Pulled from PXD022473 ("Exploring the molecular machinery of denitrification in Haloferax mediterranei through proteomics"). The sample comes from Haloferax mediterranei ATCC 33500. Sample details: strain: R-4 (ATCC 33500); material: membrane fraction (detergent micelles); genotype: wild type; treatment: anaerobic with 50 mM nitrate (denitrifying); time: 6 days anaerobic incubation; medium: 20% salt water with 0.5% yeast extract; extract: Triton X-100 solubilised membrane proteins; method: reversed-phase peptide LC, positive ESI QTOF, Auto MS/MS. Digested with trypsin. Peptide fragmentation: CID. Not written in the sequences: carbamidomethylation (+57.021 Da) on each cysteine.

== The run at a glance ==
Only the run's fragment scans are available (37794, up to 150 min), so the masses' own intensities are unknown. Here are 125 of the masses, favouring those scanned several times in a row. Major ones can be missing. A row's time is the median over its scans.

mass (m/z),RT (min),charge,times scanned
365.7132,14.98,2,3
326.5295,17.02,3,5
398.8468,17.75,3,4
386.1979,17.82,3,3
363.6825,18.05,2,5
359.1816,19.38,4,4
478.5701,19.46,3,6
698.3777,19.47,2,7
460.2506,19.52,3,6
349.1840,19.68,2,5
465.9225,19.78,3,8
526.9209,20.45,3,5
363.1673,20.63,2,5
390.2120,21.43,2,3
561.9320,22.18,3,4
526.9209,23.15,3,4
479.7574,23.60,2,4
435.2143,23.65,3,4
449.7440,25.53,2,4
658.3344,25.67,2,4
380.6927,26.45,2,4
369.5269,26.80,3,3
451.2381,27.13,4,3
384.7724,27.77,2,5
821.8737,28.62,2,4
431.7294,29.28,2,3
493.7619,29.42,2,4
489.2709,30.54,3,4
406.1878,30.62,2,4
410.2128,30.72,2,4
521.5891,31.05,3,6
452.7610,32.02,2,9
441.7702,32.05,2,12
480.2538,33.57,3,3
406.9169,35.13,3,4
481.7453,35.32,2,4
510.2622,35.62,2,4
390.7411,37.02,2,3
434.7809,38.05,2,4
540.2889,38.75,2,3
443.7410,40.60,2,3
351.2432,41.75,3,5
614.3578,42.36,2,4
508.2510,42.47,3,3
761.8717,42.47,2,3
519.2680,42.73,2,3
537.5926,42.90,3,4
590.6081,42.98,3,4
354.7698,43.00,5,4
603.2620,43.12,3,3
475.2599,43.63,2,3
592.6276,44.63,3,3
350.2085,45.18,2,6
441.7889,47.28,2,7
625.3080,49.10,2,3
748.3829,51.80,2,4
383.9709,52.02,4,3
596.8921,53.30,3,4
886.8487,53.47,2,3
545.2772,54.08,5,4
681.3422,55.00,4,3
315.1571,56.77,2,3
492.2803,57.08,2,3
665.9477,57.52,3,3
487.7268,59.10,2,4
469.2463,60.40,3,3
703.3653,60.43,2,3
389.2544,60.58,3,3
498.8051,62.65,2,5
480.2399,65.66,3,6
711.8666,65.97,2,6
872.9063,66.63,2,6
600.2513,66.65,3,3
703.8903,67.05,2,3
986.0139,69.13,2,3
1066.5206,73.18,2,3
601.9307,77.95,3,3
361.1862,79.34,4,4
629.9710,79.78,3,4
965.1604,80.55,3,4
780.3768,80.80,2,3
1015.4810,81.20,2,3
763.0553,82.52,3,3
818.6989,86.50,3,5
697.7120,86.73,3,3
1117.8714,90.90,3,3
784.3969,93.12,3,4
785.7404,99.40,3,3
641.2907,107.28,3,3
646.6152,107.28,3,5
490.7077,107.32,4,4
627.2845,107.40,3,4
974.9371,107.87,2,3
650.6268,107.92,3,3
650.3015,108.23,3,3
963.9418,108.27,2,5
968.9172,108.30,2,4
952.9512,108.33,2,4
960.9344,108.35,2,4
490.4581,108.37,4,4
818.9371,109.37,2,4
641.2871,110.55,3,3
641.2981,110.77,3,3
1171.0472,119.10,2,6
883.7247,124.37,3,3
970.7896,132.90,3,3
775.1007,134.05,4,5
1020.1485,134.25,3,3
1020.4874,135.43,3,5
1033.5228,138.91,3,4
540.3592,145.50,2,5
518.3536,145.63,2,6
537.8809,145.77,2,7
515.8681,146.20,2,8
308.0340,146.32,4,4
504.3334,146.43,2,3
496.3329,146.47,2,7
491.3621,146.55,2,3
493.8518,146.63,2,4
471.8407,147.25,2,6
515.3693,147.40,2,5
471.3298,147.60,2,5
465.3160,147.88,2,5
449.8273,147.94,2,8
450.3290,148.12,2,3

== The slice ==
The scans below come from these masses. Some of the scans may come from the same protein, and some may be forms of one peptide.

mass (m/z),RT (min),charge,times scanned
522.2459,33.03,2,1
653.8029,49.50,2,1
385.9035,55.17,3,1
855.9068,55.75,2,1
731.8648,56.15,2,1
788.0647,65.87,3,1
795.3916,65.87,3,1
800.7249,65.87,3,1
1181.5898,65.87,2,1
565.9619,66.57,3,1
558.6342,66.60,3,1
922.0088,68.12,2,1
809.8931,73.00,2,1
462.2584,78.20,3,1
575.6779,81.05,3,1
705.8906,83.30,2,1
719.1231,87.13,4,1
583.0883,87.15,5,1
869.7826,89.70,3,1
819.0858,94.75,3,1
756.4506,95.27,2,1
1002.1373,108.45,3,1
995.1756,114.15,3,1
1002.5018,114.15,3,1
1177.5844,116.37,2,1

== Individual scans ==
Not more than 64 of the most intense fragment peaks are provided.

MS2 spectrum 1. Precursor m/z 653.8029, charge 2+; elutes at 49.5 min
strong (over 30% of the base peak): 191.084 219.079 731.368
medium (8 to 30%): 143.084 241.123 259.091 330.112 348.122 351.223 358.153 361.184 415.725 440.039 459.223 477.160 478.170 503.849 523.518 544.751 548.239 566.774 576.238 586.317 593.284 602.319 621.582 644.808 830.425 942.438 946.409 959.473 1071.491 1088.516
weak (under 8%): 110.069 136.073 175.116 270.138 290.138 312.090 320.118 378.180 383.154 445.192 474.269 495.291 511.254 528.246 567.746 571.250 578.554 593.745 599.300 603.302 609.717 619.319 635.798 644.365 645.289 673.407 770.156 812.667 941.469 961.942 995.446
Explained peaks: 175.116 y1, 361.184 y3, 474.269 y4, 602.319 y5, 731.368 y6, 830.425 y7, 415.725 y7^2, 959.473 y8, 1088.516 y9, 219.079 b2, 348.122 b3, 477.160 b4, 576.238 b5, 946.409 b8, 941.469 y8-H2O, 942.438 y8-NH3, 1071.491 y9-NH3, 330.112 b3-H2O, 191.084 a2, 548.239 a5, 644.808 p-H2O^2, 645.289 p-NH3^2, 259.091 int. EE
Possible sequences:
1. SMEEVEQLADR (99%)
Protein: ABC transporter ATP-binding protein (abcA, I3R3B0)

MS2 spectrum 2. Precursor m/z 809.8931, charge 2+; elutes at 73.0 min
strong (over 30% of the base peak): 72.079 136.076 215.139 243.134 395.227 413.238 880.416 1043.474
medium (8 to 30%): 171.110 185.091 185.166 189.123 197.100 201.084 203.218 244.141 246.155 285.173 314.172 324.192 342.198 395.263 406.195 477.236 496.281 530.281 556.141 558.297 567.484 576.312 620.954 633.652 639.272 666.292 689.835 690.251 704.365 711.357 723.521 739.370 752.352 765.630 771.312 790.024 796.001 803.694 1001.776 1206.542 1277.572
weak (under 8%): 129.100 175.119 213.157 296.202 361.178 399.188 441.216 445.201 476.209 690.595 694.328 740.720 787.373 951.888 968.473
Explained peaks: 175.119 y1, 246.155 y2, 361.178 y3, 476.209 y4, 639.272 y5, 752.352 y6, 880.416 y8, 1043.474 y9, 1206.542 y10, 1277.572 y11, 243.134 b2, 342.198 b3, 413.238 b4, 739.370 b6, 324.192 b3-H2O, 395.227 b4-H2O, 558.297 b5-H2O, 215.139 a2, 171.110 int. VA, 185.166 int. LV-CO, 213.157 int. LV, 72.079 immonium V, 136.076 immonium Y
Possible sequences:
1. ELVAYYAGLYDDAR (99%)
Protein: ABC transporter ATP-binding protein (abcA, I3R3B0)

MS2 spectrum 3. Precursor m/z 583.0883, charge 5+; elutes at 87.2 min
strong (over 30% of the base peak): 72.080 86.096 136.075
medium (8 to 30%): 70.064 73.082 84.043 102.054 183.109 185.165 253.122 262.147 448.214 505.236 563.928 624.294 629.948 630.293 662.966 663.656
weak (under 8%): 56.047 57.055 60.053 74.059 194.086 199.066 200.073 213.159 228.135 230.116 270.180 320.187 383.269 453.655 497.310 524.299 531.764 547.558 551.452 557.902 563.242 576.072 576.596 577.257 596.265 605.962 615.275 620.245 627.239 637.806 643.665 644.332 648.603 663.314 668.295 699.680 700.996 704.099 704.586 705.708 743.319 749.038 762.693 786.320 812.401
Explained peaks: 262.147 y2, 448.214 y4, 505.236 y5, 253.122 y5^2, 668.295 y6, 563.242 y15^3, 596.265 y16^3, 629.948 y17^3, 662.966 y18^3, 762.693 y21^3, 270.180 b3, 383.269 b4, 497.310 b5, 812.401 b8, 185.165 int. LV-CO, 213.159 int. LV, 228.135 int. LN, 70.064 immonium P, 72.080 immonium V, 74.059 immonium T, 84.043 immonium E-H2O, 86.096 immonium L/I, 102.054 immonium E, 136.075 immonium Y, 73.082 immonium V 13C
Possible sequences:
1. VGLLNEGELVTVGRPDQLVSEYGGESR, carrying a calcium ion in place of two protons (+37.947 Da) at an undetermined site (90%)
Protein: ABC transporter ATP-binding protein (abcA, I3R3B0)

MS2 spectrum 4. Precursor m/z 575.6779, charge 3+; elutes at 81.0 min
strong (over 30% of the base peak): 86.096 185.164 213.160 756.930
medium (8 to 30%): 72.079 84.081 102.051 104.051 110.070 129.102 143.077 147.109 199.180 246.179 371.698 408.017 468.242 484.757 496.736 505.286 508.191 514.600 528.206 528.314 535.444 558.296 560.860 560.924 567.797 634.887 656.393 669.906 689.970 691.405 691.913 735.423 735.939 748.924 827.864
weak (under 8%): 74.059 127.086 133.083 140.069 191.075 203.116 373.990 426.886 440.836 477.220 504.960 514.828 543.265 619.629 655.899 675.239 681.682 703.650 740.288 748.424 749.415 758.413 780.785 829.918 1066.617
Explained peaks: 147.109 y1, 74.059 y1^2, 246.179 y2, 655.899 y11^2, 691.405 y12^2, 756.930 y13^2, 213.160 b2, 528.314 b5, 505.286 b9^2, 129.102 y1-H2O, 748.424 y13-NH3^2, 185.164 a2, 72.079 immonium V, 84.081 immonium K-NH3, 86.096 immonium L/I, 104.051 immonium M, 748.924 y13-NH3^2 13C
Possible sequences:
1. LVMAIIRPDK(carb)LADVK (35%)
Protein: Nitrogen regulatory protein GlnK2 (glnK2, B8ZYW1) (or a close relative), if the peptide is right

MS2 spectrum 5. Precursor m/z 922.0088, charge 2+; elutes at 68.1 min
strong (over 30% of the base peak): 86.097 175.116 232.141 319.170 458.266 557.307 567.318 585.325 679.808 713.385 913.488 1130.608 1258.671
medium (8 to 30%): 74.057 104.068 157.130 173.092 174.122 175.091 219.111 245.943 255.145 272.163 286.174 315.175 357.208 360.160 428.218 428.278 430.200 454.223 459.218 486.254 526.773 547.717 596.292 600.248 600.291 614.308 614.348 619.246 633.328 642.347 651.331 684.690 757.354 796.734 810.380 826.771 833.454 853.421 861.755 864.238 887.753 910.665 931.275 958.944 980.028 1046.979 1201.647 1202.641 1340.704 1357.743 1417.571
Explained peaks: 175.116 y1, 232.141 y2, 319.170 y3, 633.328 y6, 833.454 y8, 1130.608 y11, 1201.647 y12, 1258.671 y13, 1357.743 y14, 173.092 b2, 286.174 b3, 357.208 b4, 486.254 b5, 585.325 b6, 642.347 b7, 713.385 b8, 557.307 y11-NH3^2, 1340.704 y14-NH3, 567.318 b6-H2O, 614.348 a7, 913.488 p-NH3^2, 86.097 immonium L/I, 1202.641 y12 13C
Possible sequences:
1. TALAEVGAPSLTVTNVSGR (99%)
Protein: Nitrogen regulatory protein GlnK2 (glnK2, B8ZYW1) (or a close relative)

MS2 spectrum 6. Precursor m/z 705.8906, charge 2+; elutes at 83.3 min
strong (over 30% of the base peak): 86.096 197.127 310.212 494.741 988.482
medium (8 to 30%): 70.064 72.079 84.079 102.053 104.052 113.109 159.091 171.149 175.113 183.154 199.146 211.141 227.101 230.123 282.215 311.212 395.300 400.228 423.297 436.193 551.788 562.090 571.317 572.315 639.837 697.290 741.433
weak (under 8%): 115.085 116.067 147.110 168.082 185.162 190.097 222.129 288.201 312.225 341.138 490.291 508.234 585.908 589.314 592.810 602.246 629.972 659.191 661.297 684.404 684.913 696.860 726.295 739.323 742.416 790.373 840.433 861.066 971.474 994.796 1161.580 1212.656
Explained peaks: 400.228 y4, 988.482 y9, 494.741 y9^2, 197.127 b2, 310.212 b3, 423.297 b4, 971.474 y9-NH3, 282.215 a3, 395.300 a4, 211.141 int. LP, 70.064 immonium P, 86.096 immonium L/I
Possible sequences:
1. (+26)-LGLLPQDFTPAGR (35%)
Protein: ABC transporter ATP-binding protein (abcA, I3R3B0), if the peptide is right

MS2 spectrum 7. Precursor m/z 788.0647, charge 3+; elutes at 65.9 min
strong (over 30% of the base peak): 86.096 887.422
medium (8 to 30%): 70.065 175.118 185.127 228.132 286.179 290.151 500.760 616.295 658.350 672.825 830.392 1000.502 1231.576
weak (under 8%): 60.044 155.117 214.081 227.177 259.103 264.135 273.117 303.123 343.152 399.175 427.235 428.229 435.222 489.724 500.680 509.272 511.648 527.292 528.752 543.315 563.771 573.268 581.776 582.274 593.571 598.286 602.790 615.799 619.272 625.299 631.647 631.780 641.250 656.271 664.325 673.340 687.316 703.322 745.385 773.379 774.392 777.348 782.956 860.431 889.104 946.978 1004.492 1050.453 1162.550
Explained peaks: 175.118 y1, 290.151 y2, 658.350 y6, 773.379 y7, 830.392 y8, 887.422 y9, 1000.502 y10, 500.760 y10^2, 185.127 b2, 286.179 b3, 860.431 b9, 1004.492 b11, 1162.550 b13, 273.117 y2-NH3, 527.292 b6-H2O, 1231.576 b14-H2O, 227.177 int. IL, 228.132 int. LGG, 60.044 immonium S, 70.065 immonium P, 86.096 immonium L/I
Possible sequences:
1. ALTGTTTVDSGSASILGGDPTAVDR (99%)
Protein: ABC transporter ATP-binding protein (abcA, I3R3B0)

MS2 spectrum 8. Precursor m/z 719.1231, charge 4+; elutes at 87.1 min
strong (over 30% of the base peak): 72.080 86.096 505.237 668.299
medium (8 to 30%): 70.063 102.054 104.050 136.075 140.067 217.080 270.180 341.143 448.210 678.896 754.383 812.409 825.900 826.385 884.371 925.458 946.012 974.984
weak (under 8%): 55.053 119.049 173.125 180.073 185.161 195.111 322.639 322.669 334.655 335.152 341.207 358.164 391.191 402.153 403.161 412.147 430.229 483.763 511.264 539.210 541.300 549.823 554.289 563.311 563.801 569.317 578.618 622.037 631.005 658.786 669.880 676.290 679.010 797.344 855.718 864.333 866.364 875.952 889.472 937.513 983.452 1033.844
Compared with scan 3, this peptide measures about 37.94 Da lighter. Recurring here: that scan's b3, b8, y4, y5 and y6.
Explained peaks: 391.191 y3, 448.210 y4, 505.237 y5, 668.299 y6, 334.655 y6^2, 797.344 y7, 884.371 y8, 983.452 y9, 925.458 y17^2, 974.984 y18^2, 270.180 b3, 812.409 b8, 889.472 b17^2, 946.012 b18^2, 866.364 y8-H2O, 937.513 b18-NH3^2, 217.080 int. SE, 341.143 int. PDQ, 70.063 immonium P, 72.080 immonium V, 86.096 immonium L/I, 102.054 immonium E, 136.075 immonium Y
Possible sequences:
1. VGLLNEGELVTVGRPDQLVSEYGGESR (90%)
Protein: ABC transporter ATP-binding protein (abcA, I3R3B0)

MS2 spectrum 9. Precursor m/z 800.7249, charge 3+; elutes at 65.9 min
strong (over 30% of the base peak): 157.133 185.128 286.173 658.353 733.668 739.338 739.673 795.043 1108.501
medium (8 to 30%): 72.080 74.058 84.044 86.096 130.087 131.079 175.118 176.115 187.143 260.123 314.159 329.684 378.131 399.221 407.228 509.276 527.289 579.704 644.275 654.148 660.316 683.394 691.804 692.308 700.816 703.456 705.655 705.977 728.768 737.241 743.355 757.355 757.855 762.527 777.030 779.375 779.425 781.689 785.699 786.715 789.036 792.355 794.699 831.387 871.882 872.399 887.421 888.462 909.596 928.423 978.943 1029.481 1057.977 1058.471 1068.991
Explained peaks: 175.118 y1, 658.353 y6, 329.684 y6^2, 887.421 y9, 928.423 y19^2, 978.943 y20^2, 1029.481 y21^2, 1057.977 y22^2, 705.655 y22^3, 1108.501 y23^2, 739.338 y23^3, 777.030 y24^3, 185.128 b2, 286.173 b3, 743.355 y16-NH3^2, 527.289 b6-H2O, 157.133 a2, 794.699 p-H2O^3, 795.043 p-NH3^3, 260.123 int. TGT, 72.080 immonium V, 86.096 immonium L/I, 739.673 y23^3 13C, 1058.471 y22^2 13C
Possible sequences:
1. ALTGTTTVDSGSASILGGDPTAVDR plus a potassium ion in place of a proton (+37.956 Da), site not determined (40%)
Protein: ABC transporter ATP-binding protein (abcA, I3R3B0), if the peptide is right

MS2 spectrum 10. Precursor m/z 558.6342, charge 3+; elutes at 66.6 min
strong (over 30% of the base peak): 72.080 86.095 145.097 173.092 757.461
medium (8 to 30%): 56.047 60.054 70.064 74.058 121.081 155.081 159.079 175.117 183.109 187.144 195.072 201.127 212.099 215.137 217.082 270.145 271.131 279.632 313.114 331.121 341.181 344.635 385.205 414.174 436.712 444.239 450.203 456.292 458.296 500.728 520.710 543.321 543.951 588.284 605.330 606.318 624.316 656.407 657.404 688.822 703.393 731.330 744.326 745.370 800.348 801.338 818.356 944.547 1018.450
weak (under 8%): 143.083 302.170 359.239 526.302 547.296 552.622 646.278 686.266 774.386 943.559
Explained peaks: 175.117 y1, 359.239 y3, 456.292 y4, 543.321 y5, 656.407 y6, 757.461 y7, 943.559 y9, 173.092 b2, 731.330 b8, 818.356 b9, 1018.450 b11, 526.302 y5-NH3, 155.081 b2-H2O, 212.099 b3-H2O, 800.348 b9-H2O, 145.097 a2, 552.622 p-H2O^3, 187.144 int. TL-CO, 215.137 int. TL, 217.082 int. TD, 302.170 int. TLS, 331.121 int. GGTD, 70.064 immonium P, 72.080 immonium V, 86.095 immonium L/I
Possible sequences:
1. TAGGTDLDSVTLSPALR (99%)
Protein: ABC transporter ATP-binding protein (abcA, I3R3B0)

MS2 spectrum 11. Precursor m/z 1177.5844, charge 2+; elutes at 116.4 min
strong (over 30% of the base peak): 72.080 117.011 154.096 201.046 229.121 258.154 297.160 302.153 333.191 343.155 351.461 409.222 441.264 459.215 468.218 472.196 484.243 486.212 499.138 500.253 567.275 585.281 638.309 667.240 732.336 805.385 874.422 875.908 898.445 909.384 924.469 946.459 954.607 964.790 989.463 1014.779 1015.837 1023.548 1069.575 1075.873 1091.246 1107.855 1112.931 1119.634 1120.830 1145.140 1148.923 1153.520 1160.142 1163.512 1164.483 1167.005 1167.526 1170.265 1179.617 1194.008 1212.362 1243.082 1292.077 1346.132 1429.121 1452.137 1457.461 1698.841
Explained peaks: 333.191 y2, 924.469 y7, 1023.548 y8, 1179.617 y10, 1698.841 y15, 486.212 b5, 585.281 b6, 874.422 b9, 989.463 b10, 805.385 y14-H2O^2, 468.218 b5-H2O, 567.275 b6-H2O, 638.309 b7-H2O, 72.080 immonium V
Possible sequences:
1. EIGDAVAAFDDAGVVYESLVWK (90%)
Protein: ABC transporter ATP-binding protein (abcA, I3R3B0)

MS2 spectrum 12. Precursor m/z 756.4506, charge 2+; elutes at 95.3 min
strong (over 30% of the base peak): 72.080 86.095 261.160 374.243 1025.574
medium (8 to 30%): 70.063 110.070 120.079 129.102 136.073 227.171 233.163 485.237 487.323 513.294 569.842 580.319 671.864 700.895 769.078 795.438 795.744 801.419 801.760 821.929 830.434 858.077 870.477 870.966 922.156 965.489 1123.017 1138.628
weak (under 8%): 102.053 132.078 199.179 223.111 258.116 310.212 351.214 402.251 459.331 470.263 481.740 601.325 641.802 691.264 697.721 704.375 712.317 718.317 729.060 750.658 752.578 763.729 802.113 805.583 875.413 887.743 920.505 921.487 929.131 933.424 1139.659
Explained peaks: 402.251 y3, 1025.574 y9, 513.294 y9^2, 569.842 y10^2, 261.160 b2, 374.243 b3, 487.323 b4, 233.163 a2, 459.331 a4, 310.212 int. LPV, 70.063 immonium P, 72.080 immonium V, 86.095 immonium L/I, 120.079 immonium F
Possible sequences:
1. IFILPVENAIQVR (90%)
Protein: Nitrogen regulatory protein GlnK2 (glnK2, B8ZYW1)

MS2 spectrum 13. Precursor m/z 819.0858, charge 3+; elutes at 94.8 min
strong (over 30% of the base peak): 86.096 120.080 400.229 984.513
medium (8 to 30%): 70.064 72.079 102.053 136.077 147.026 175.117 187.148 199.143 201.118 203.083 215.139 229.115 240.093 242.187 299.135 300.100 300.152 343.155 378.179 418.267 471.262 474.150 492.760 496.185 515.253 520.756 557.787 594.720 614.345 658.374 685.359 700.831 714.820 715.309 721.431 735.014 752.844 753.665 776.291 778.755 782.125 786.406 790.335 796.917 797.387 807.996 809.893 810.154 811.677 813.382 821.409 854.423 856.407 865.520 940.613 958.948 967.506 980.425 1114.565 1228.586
Explained peaks: 175.117 y1, 400.229 y4, 515.253 y5, 685.359 y7, 786.406 y8, 984.513 y10, 492.760 y10^2, 1228.586 y12, 215.139 b2, 854.423 b8, 967.506 b9, 1114.565 b10, 187.148 a2, 300.152 int. PTT, 70.064 immonium P, 72.079 immonium V, 86.096 immonium L/I, 102.053 immonium E, 120.080 immonium F
Possible sequences:
1. TLVNDPDVLFLDEPTTGIDPAGR (99%)
Protein: ABC transporter ATP-binding protein (abcA, I3R3B0)

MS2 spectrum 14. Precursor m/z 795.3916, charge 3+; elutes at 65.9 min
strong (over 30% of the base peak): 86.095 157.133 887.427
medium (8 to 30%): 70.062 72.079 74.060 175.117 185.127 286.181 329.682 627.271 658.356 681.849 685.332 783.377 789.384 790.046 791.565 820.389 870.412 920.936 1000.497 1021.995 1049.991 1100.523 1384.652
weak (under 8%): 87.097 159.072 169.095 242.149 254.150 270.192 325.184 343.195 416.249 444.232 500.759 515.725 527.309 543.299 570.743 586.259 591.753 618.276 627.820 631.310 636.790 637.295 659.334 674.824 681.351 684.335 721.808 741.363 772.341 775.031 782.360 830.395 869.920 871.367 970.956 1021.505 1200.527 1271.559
Relative to scan 7, this peptide measures about 21.98 Da heavier. Shared peaks include scan 7's b2, b3, y1, y6, y8, y9, y10 and y10^2.
Explained peaks: 175.117 y1, 658.356 y6, 329.682 y6^2, 830.395 y8, 887.427 y9, 1000.497 y10, 500.759 y10^2, 820.389 y17^2, 869.920 y18^2, 970.956 y20^2, 1021.505 y21^2, 1049.991 y22^2, 1100.523 y23^2, 185.127 b2, 286.181 b3, 343.195 b4, 1271.559 b14, 1384.652 b15, 543.299 y5-H2O, 870.412 y9-NH3, 627.820 y13-NH3^2, 325.184 b4-H2O, 157.133 a2, 789.384 p-H2O^3, 70.062 immonium P, 72.079 immonium V, 74.060 immonium T, 86.095 immonium L/I, 87.097 immonium L/I 13C
Possible sequences:
1. ALTGTTTVDSGSASILGGDPTAVDR plus a sodium ion in place of a proton (+21.982 Da), site not determined (90%)
Protein: ABC transporter ATP-binding protein (abcA, I3R3B0)

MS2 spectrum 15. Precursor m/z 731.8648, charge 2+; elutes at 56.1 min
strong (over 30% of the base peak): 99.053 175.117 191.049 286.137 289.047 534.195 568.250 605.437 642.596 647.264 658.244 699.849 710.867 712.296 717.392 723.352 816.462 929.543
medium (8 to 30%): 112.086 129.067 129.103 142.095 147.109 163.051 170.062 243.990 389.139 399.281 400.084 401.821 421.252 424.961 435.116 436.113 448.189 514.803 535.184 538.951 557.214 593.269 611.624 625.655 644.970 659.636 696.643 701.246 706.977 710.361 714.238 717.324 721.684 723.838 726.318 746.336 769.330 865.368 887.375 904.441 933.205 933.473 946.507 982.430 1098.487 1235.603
Explained peaks: 717.392 y6, 816.462 y7, 929.543 y8, 514.803 y9^2, 191.049 b1, 435.116 b3, 534.195 b4, 647.264 b5, 746.336 b6, 129.103 y1-H2O, 163.051 a1, 723.352 p-NH3^2, 112.086 immonium R-NH3
Possible sequences:
1. (carb)-M(ox)DEVLVADDLRK (35%)
Protein: ABC transporter ATP-binding protein (abcA, I3R3B0), if the peptide is right

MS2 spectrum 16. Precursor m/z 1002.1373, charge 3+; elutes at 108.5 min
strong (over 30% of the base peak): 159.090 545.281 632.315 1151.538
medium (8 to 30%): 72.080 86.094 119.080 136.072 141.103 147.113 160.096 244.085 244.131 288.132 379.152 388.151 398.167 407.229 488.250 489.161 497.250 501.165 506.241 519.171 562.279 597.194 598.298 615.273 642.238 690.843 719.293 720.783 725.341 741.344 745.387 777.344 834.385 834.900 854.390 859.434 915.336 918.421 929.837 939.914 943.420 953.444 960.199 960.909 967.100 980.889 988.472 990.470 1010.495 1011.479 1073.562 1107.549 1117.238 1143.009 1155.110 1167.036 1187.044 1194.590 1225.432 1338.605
Explained peaks: 488.250 y4, 545.281 y5, 632.315 y6, 745.387 y7, 859.434 y8, 988.472 y9, 1151.538 y10, 777.344 y13^2, 398.167 b4, 725.341 b7, 854.390 b8, 953.444 b9, 1010.495 b10, 1194.590 b12, 615.273 y6-NH3, 288.132 int. TW, 72.080 immonium V, 86.094 immonium L/I, 159.090 immonium W
Possible sequences:
1. NPDAVLDEVGLADAADTWYENLSGGQQR (99%)
Protein: ABC transporter ATP-binding protein (abcA, I3R3B0)

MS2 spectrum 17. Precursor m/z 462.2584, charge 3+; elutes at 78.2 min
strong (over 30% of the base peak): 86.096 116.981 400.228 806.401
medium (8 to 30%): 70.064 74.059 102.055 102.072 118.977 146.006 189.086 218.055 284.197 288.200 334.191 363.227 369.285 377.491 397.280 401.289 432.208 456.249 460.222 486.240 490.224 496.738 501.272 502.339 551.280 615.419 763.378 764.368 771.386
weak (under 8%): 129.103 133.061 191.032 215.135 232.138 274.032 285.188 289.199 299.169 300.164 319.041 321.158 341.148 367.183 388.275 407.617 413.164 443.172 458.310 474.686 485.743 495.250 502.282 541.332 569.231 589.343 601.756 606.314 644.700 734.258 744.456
Explained peaks: 232.138 y2, 400.228 y4, 501.272 y5, 763.378 y7, 551.280 y10^2, 284.197 b3, 397.280 b4, 485.743 y9-H2O^2, 486.240 y9-NH3^2, 369.285 a4, 456.249 p-H2O^3, 70.064 immonium P, 74.059 immonium T, 86.096 immonium L/I
Possible sequences:
1. LGLLPQDFTPAGR (99%)
Protein: ABC transporter ATP-binding protein (abcA, I3R3B0)

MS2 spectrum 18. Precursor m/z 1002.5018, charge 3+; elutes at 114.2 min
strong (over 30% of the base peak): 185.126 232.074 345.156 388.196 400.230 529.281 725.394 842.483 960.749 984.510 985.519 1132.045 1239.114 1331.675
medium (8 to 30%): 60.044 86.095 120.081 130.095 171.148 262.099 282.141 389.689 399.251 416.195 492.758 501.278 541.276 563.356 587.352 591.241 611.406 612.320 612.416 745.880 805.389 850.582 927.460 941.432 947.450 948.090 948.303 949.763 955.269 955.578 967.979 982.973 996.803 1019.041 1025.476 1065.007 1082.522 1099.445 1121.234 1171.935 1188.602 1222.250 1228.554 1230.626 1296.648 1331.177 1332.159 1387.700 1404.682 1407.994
Explained peaks: 400.230 y4, 984.510 y10, 492.758 y10^2, 967.979 y18^2, 1025.476 y19^2, 1082.522 y20^2, 1132.045 y21^2, 1188.602 y22^2, 1239.114 y23^2, 1331.177 y25^2, 1387.700 y26^2, 232.074 b2, 345.156 b3, 416.195 b4, 529.281 b5, 842.483 b8, 1404.682 b13, 612.320 b6-H2O, 725.394 b7-H2O, 185.126 int. IA, 86.095 immonium L/I, 120.081 immonium F, 1331.675 y25^2 13C
Possible sequences:
1. ACIALTLVNDPDVLFLDEPTTGIDPAGR + a sodium ion in place of a proton (+21.982 Da) (site open) (40%)
Protein: ABC transporter ATP-binding protein (abcA, I3R3B0), if the peptide is right

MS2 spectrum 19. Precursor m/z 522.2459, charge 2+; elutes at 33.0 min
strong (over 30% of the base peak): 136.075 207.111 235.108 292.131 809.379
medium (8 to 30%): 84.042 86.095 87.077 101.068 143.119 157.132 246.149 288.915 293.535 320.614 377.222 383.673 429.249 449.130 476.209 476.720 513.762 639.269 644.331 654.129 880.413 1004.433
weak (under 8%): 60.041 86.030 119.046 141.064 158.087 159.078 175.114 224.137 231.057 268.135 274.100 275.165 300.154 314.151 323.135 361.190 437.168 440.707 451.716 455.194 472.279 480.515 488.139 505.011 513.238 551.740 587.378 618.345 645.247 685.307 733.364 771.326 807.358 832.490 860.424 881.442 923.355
Compared with scan 2, this peptide measures about 575.29 Da lighter. The peaks in common include that scan's y4, y5 and y8.
Explained peaks: 361.190 y3, 476.209 y4, 639.269 y5, 809.379 y7, 880.413 y8, 440.707 y8^2, 235.108 b2, 292.131 b3, 207.111 a2, 513.238 p-H2O^2, 86.095 immonium L/I, 136.075 immonium Y
Possible sequences:
1. YAGLYDDAR (99%)
Protein: ABC transporter ATP-binding protein (abcA, I3R3B0)

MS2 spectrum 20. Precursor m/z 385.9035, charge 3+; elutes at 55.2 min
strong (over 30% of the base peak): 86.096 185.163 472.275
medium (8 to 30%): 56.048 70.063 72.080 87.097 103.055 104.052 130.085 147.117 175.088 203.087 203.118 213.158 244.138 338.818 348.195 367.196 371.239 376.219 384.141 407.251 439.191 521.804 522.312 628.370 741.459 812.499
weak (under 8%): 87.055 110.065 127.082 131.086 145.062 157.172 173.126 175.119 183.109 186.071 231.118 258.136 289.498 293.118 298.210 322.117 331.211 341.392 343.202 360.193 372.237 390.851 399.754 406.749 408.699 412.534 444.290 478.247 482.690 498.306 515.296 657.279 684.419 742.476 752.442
Explained peaks: 515.296 y4, 628.370 y5, 741.459 y6, 371.239 y6^2, 812.499 y7, 406.749 y7^2, 472.275 y8^2, 521.804 y9^2, 213.158 b2, 130.085 y1-NH3, 185.163 a2, 298.210 int. AII, 70.063 immonium P, 72.080 immonium V, 86.096 immonium L/I, 104.052 immonium M, 87.097 immonium L/I 13C
Possible sequences:
1. LVMAIIRPDK (99%)
Protein: Nitrogen regulatory protein GlnK2 (glnK2, B8ZYW1) (or a close relative)

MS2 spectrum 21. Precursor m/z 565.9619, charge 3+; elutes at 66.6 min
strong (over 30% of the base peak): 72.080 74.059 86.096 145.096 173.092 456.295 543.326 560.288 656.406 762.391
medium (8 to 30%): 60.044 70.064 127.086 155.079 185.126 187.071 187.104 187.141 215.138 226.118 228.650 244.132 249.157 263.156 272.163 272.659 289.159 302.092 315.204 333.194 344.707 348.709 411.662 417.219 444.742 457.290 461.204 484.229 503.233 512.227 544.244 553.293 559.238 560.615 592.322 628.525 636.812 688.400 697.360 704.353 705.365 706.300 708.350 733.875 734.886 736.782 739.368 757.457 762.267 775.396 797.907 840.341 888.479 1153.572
Relative to scan 10, this peptide measures about 21.98 Da heavier. Recurring here: that scan's b2, y4, y5, y6 and y7. Moved by the same mass: scan 10's b9 to 840.341.
Explained peaks: 456.295 y4, 228.650 y4^2, 543.326 y5, 272.163 y5^2, 656.406 y6, 757.457 y7, 705.365 y13^2, 733.875 y14^2, 762.391 y15^2, 797.907 y16^2, 173.092 b2, 840.341 b9, 263.156 y5-H2O^2, 155.079 b2-H2O, 74.059 a1, 145.096 a2, 560.288 p-NH3^3, 215.138 int. TL, 60.044 immonium S, 70.064 immonium P, 72.080 immonium V, 86.096 immonium L/I
Possible sequences:
1. TAGGTDLDSVTLSPALR with a sodium ion in place of a proton (+21.982 Da); the site is not settled (90%)
Protein: ABC transporter ATP-binding protein (abcA, I3R3B0)

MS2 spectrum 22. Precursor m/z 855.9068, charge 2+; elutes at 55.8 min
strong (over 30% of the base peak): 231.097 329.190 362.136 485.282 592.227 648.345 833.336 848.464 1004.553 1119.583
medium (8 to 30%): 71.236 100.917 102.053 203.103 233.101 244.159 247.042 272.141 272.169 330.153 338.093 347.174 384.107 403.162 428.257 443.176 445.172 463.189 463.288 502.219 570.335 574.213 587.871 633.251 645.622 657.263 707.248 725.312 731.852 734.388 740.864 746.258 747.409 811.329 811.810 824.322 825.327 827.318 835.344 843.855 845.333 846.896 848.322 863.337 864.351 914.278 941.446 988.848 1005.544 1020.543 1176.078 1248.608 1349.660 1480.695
Explained peaks: 272.169 y2, 329.190 y3, 428.257 y4, 485.282 y5, 648.345 y6, 747.409 y7, 848.464 y8, 1004.553 y10, 1119.583 y11, 1248.608 y12, 1349.660 y13, 1480.695 y14, 740.864 y14^2, 231.097 b2, 362.136 b3, 463.189 b4, 592.227 b5, 707.248 b6, 863.337 b8, 731.852 y14-H2O^2, 445.172 b4-H2O, 574.213 b5-H2O, 746.258 b7-H2O, 845.333 b8-H2O, 203.103 a2, 835.344 a8, 846.896 p-H2O^2, 102.053 immonium E
Possible sequences:
1. TEMTEDGVTVYGVGPR (99%)
Protein: ABC transporter ATP-binding protein (abcA, I3R3B0)

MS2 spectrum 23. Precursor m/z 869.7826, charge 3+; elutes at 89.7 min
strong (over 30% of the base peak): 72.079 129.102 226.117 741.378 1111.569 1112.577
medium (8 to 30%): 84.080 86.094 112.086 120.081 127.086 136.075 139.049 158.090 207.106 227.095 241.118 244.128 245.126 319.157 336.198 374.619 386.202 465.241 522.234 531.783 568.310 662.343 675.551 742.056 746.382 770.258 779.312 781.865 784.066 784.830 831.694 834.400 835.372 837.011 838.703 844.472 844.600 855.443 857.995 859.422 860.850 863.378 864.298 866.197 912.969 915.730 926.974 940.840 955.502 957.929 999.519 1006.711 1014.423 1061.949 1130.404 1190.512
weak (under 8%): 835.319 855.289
Explained peaks: 336.198 y6^2, 746.382 y13^2, 926.974 y16^2, 955.502 y17^2, 1111.569 y20^2, 741.378 y20^3, 386.202 b3, 158.090 y1-NH3, 465.241 b4-H2O, 226.117 int. SVG-H2O, 244.128 int. SVG, 522.234 int. PYNF, 72.079 immonium V, 84.080 immonium K-NH3, 86.094 immonium L/I, 112.086 immonium R-NH3, 120.081 immonium F, 136.075 immonium Y
Possible sequences:
1. (carb)-VDKPQSGTLFGIPYNFERPSVGR (20%)
2. VDK(carb)PQSGTLFGIPYNFERPSVGR (15%)
Localization is not certain.
Protein: DUF5808 domain-containing protein (HFX_1985, I3R618), if the peptide is right

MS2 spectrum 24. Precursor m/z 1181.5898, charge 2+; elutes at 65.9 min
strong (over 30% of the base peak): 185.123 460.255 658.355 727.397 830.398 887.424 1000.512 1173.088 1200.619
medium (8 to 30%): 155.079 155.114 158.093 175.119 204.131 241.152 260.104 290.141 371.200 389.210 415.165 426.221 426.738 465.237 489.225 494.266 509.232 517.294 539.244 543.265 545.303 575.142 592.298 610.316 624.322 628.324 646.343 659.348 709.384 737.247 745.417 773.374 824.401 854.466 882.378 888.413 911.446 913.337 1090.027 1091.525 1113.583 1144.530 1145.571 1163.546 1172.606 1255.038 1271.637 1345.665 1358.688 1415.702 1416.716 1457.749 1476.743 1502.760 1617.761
The same neutral mass as scan 7, at another charge and at about the same time. Recurring here: that scan's y1, y6, y7, y8, y9 and y10.
Explained peaks: 175.119 y1, 290.141 y2, 389.210 y3, 460.255 y4, 658.355 y6, 773.374 y7, 830.398 y8, 887.424 y9, 1000.512 y10, 1113.583 y11, 1200.619 y12, 1271.637 y13, 1358.688 y14, 1415.702 y15, 1502.760 y16, 1617.761 y17, 545.303 b6, 646.343 b7, 745.417 b8, 1091.525 b12, 158.093 y1-NH3, 371.200 y3-H2O, 592.298 y12-NH3^2, 628.324 b7-H2O, 727.397 b8-H2O, 1144.530 b13-H2O, 1457.749 b16-H2O, 1172.606 p-H2O^2, 1173.088 p-NH3^2, 1416.716 y15 13C
Possible sequences:
1. ALTGTTTVDSGSASILGGDPTAVDR (99%)
Protein: ABC transporter ATP-binding protein (abcA, I3R3B0)

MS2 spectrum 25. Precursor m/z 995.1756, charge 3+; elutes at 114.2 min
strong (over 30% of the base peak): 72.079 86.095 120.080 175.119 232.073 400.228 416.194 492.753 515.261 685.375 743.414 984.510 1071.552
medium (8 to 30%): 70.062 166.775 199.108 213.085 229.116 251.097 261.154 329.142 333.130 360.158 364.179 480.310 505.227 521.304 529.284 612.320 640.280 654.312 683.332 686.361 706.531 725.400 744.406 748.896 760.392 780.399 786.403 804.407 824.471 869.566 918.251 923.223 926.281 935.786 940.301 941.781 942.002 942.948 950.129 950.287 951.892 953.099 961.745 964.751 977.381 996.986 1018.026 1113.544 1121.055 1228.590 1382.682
Against scan 13, the neutral mass is about 528.27 Da heavier. Shared peaks include that scan's y1, y4, y5, y7, y8, y10, y10^2 and y12. Moved by the same mass: scan 13's b2 to 743.414 (b7 here), b8 to 1382.682 (b13 here).
Explained peaks: 175.119 y1, 400.228 y4, 515.261 y5, 685.375 y7, 786.403 y8, 984.510 y10, 492.753 y10^2, 1113.544 y11, 1228.590 y12, 1121.055 y21^2, 232.073 b2, 416.194 b4, 529.284 b5, 743.414 b7, 1071.552 b10, 1382.682 b13, 612.320 b6-H2O, 725.400 b7-H2O, 824.471 b8-H2O, 199.108 int. PT, 213.085 int. DP, 229.116 int. LD, 505.227 int. FLDE, 70.062 immonium P, 72.079 immonium V, 86.095 immonium L/I, 120.080 immonium F
Possible sequences:
1. ACIALTLVNDPDVLFLDEPTTGIDPAGR (99%)
Protein: ABC transporter ATP-binding protein (abcA, I3R3B0)

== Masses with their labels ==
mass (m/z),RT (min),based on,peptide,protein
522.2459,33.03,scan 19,YAGLYDDAR,abcA
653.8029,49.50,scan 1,SMEEVEQLADR,abcA
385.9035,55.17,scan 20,LVMAIIRPDK,glnK2 (or a close relative)
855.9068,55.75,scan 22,TEMTEDGVTVYGVGPR,abcA
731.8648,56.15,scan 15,(carb)-M(ox)DEVLVADDLRK (only a guess),"abcA, if the peptide is right"
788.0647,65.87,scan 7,ALTGTTTVDSGSASILGGDPTAVDR,abcA
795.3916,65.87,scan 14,"ALTGTTTVDSGSASILGGDPTAVDR and a sodium ion in place of a proton (+21.982 Da), position not fixed by the fragments",abcA
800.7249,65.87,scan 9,"ALTGTTTVDSGSASILGGDPTAVDR, carrying a potassium ion in place of a proton (+37.956 Da) at an undetermined site (only a guess)","abcA, if the peptide is right"
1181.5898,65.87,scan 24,ALTGTTTVDSGSASILGGDPTAVDR,abcA
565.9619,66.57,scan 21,"TAGGTDLDSVTLSPALR plus a sodium ion in place of a proton (+21.982 Da), site not determined",abcA
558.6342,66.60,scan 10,TAGGTDLDSVTLSPALR,abcA
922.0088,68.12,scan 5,TALAEVGAPSLTVTNVSGR,glnK2 (or a close relative)
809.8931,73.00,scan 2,ELVAYYAGLYDDAR,abcA
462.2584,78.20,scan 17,LGLLPQDFTPAGR,abcA
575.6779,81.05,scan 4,LVMAIIRPDK(carb)LADVK (only a guess),"glnK2 (or a close relative), if the peptide is right"
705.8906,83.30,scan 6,(+26)-LGLLPQDFTPAGR (only a guess),"abcA, if the peptide is right"
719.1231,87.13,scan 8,VGLLNEGELVTVGRPDQLVSEYGGESR,abcA
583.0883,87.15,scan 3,"VGLLNEGELVTVGRPDQLVSEYGGESR plus a calcium ion in place of two protons (+37.947 Da), site not determined",abcA
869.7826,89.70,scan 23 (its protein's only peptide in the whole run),(carb)-VDKPQSGTLFGIPYNFERPSVGR (only a guess),"DUF5808 domain-containing protein (I3R618), if the peptide is right (rests on one peptide)"
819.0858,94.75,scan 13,TLVNDPDVLFLDEPTTGIDPAGR,abcA
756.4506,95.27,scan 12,IFILPVENAIQVR,glnK2
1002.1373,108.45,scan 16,NPDAVLDEVGLADAADTWYENLSGGQQR,abcA
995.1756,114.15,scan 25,ACIALTLVNDPDVLFLDEPTTGIDPAGR,abcA
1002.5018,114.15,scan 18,ACIALTLVNDPDVLFLDEPTTGIDPAGR with a sodium ion in place of a proton (+21.982 Da); the site is not settled (only a guess),"abcA, if the peptide is right"
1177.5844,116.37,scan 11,EIGDAVAAFDDAGVVYESLVWK,abcA

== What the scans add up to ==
- Scans 1, 2, 3, 7, 8, 10, 11, 13, 14, 16, 17, 19, 21, 22, 24 and 25: 12 peptides of ABC transporter ATP-binding protein (abcA, I3R3B0). These scans cover residues 49-73, 76-88, 93-134, 136-163, 186-223 and 228-282 of its 313 residues. Scans 6, 9, 15 and 18 may belong here too.
- Scans 5, 12 and 20: 3 peptides of Nitrogen regulatory protein GlnK2 (glnK2, B8ZYW1). These scans cover residues 14-23, 29-47 and 102-114 of its 123 residues. 2 of the peptides could also come from a close relative. Scan 4 may belong here too.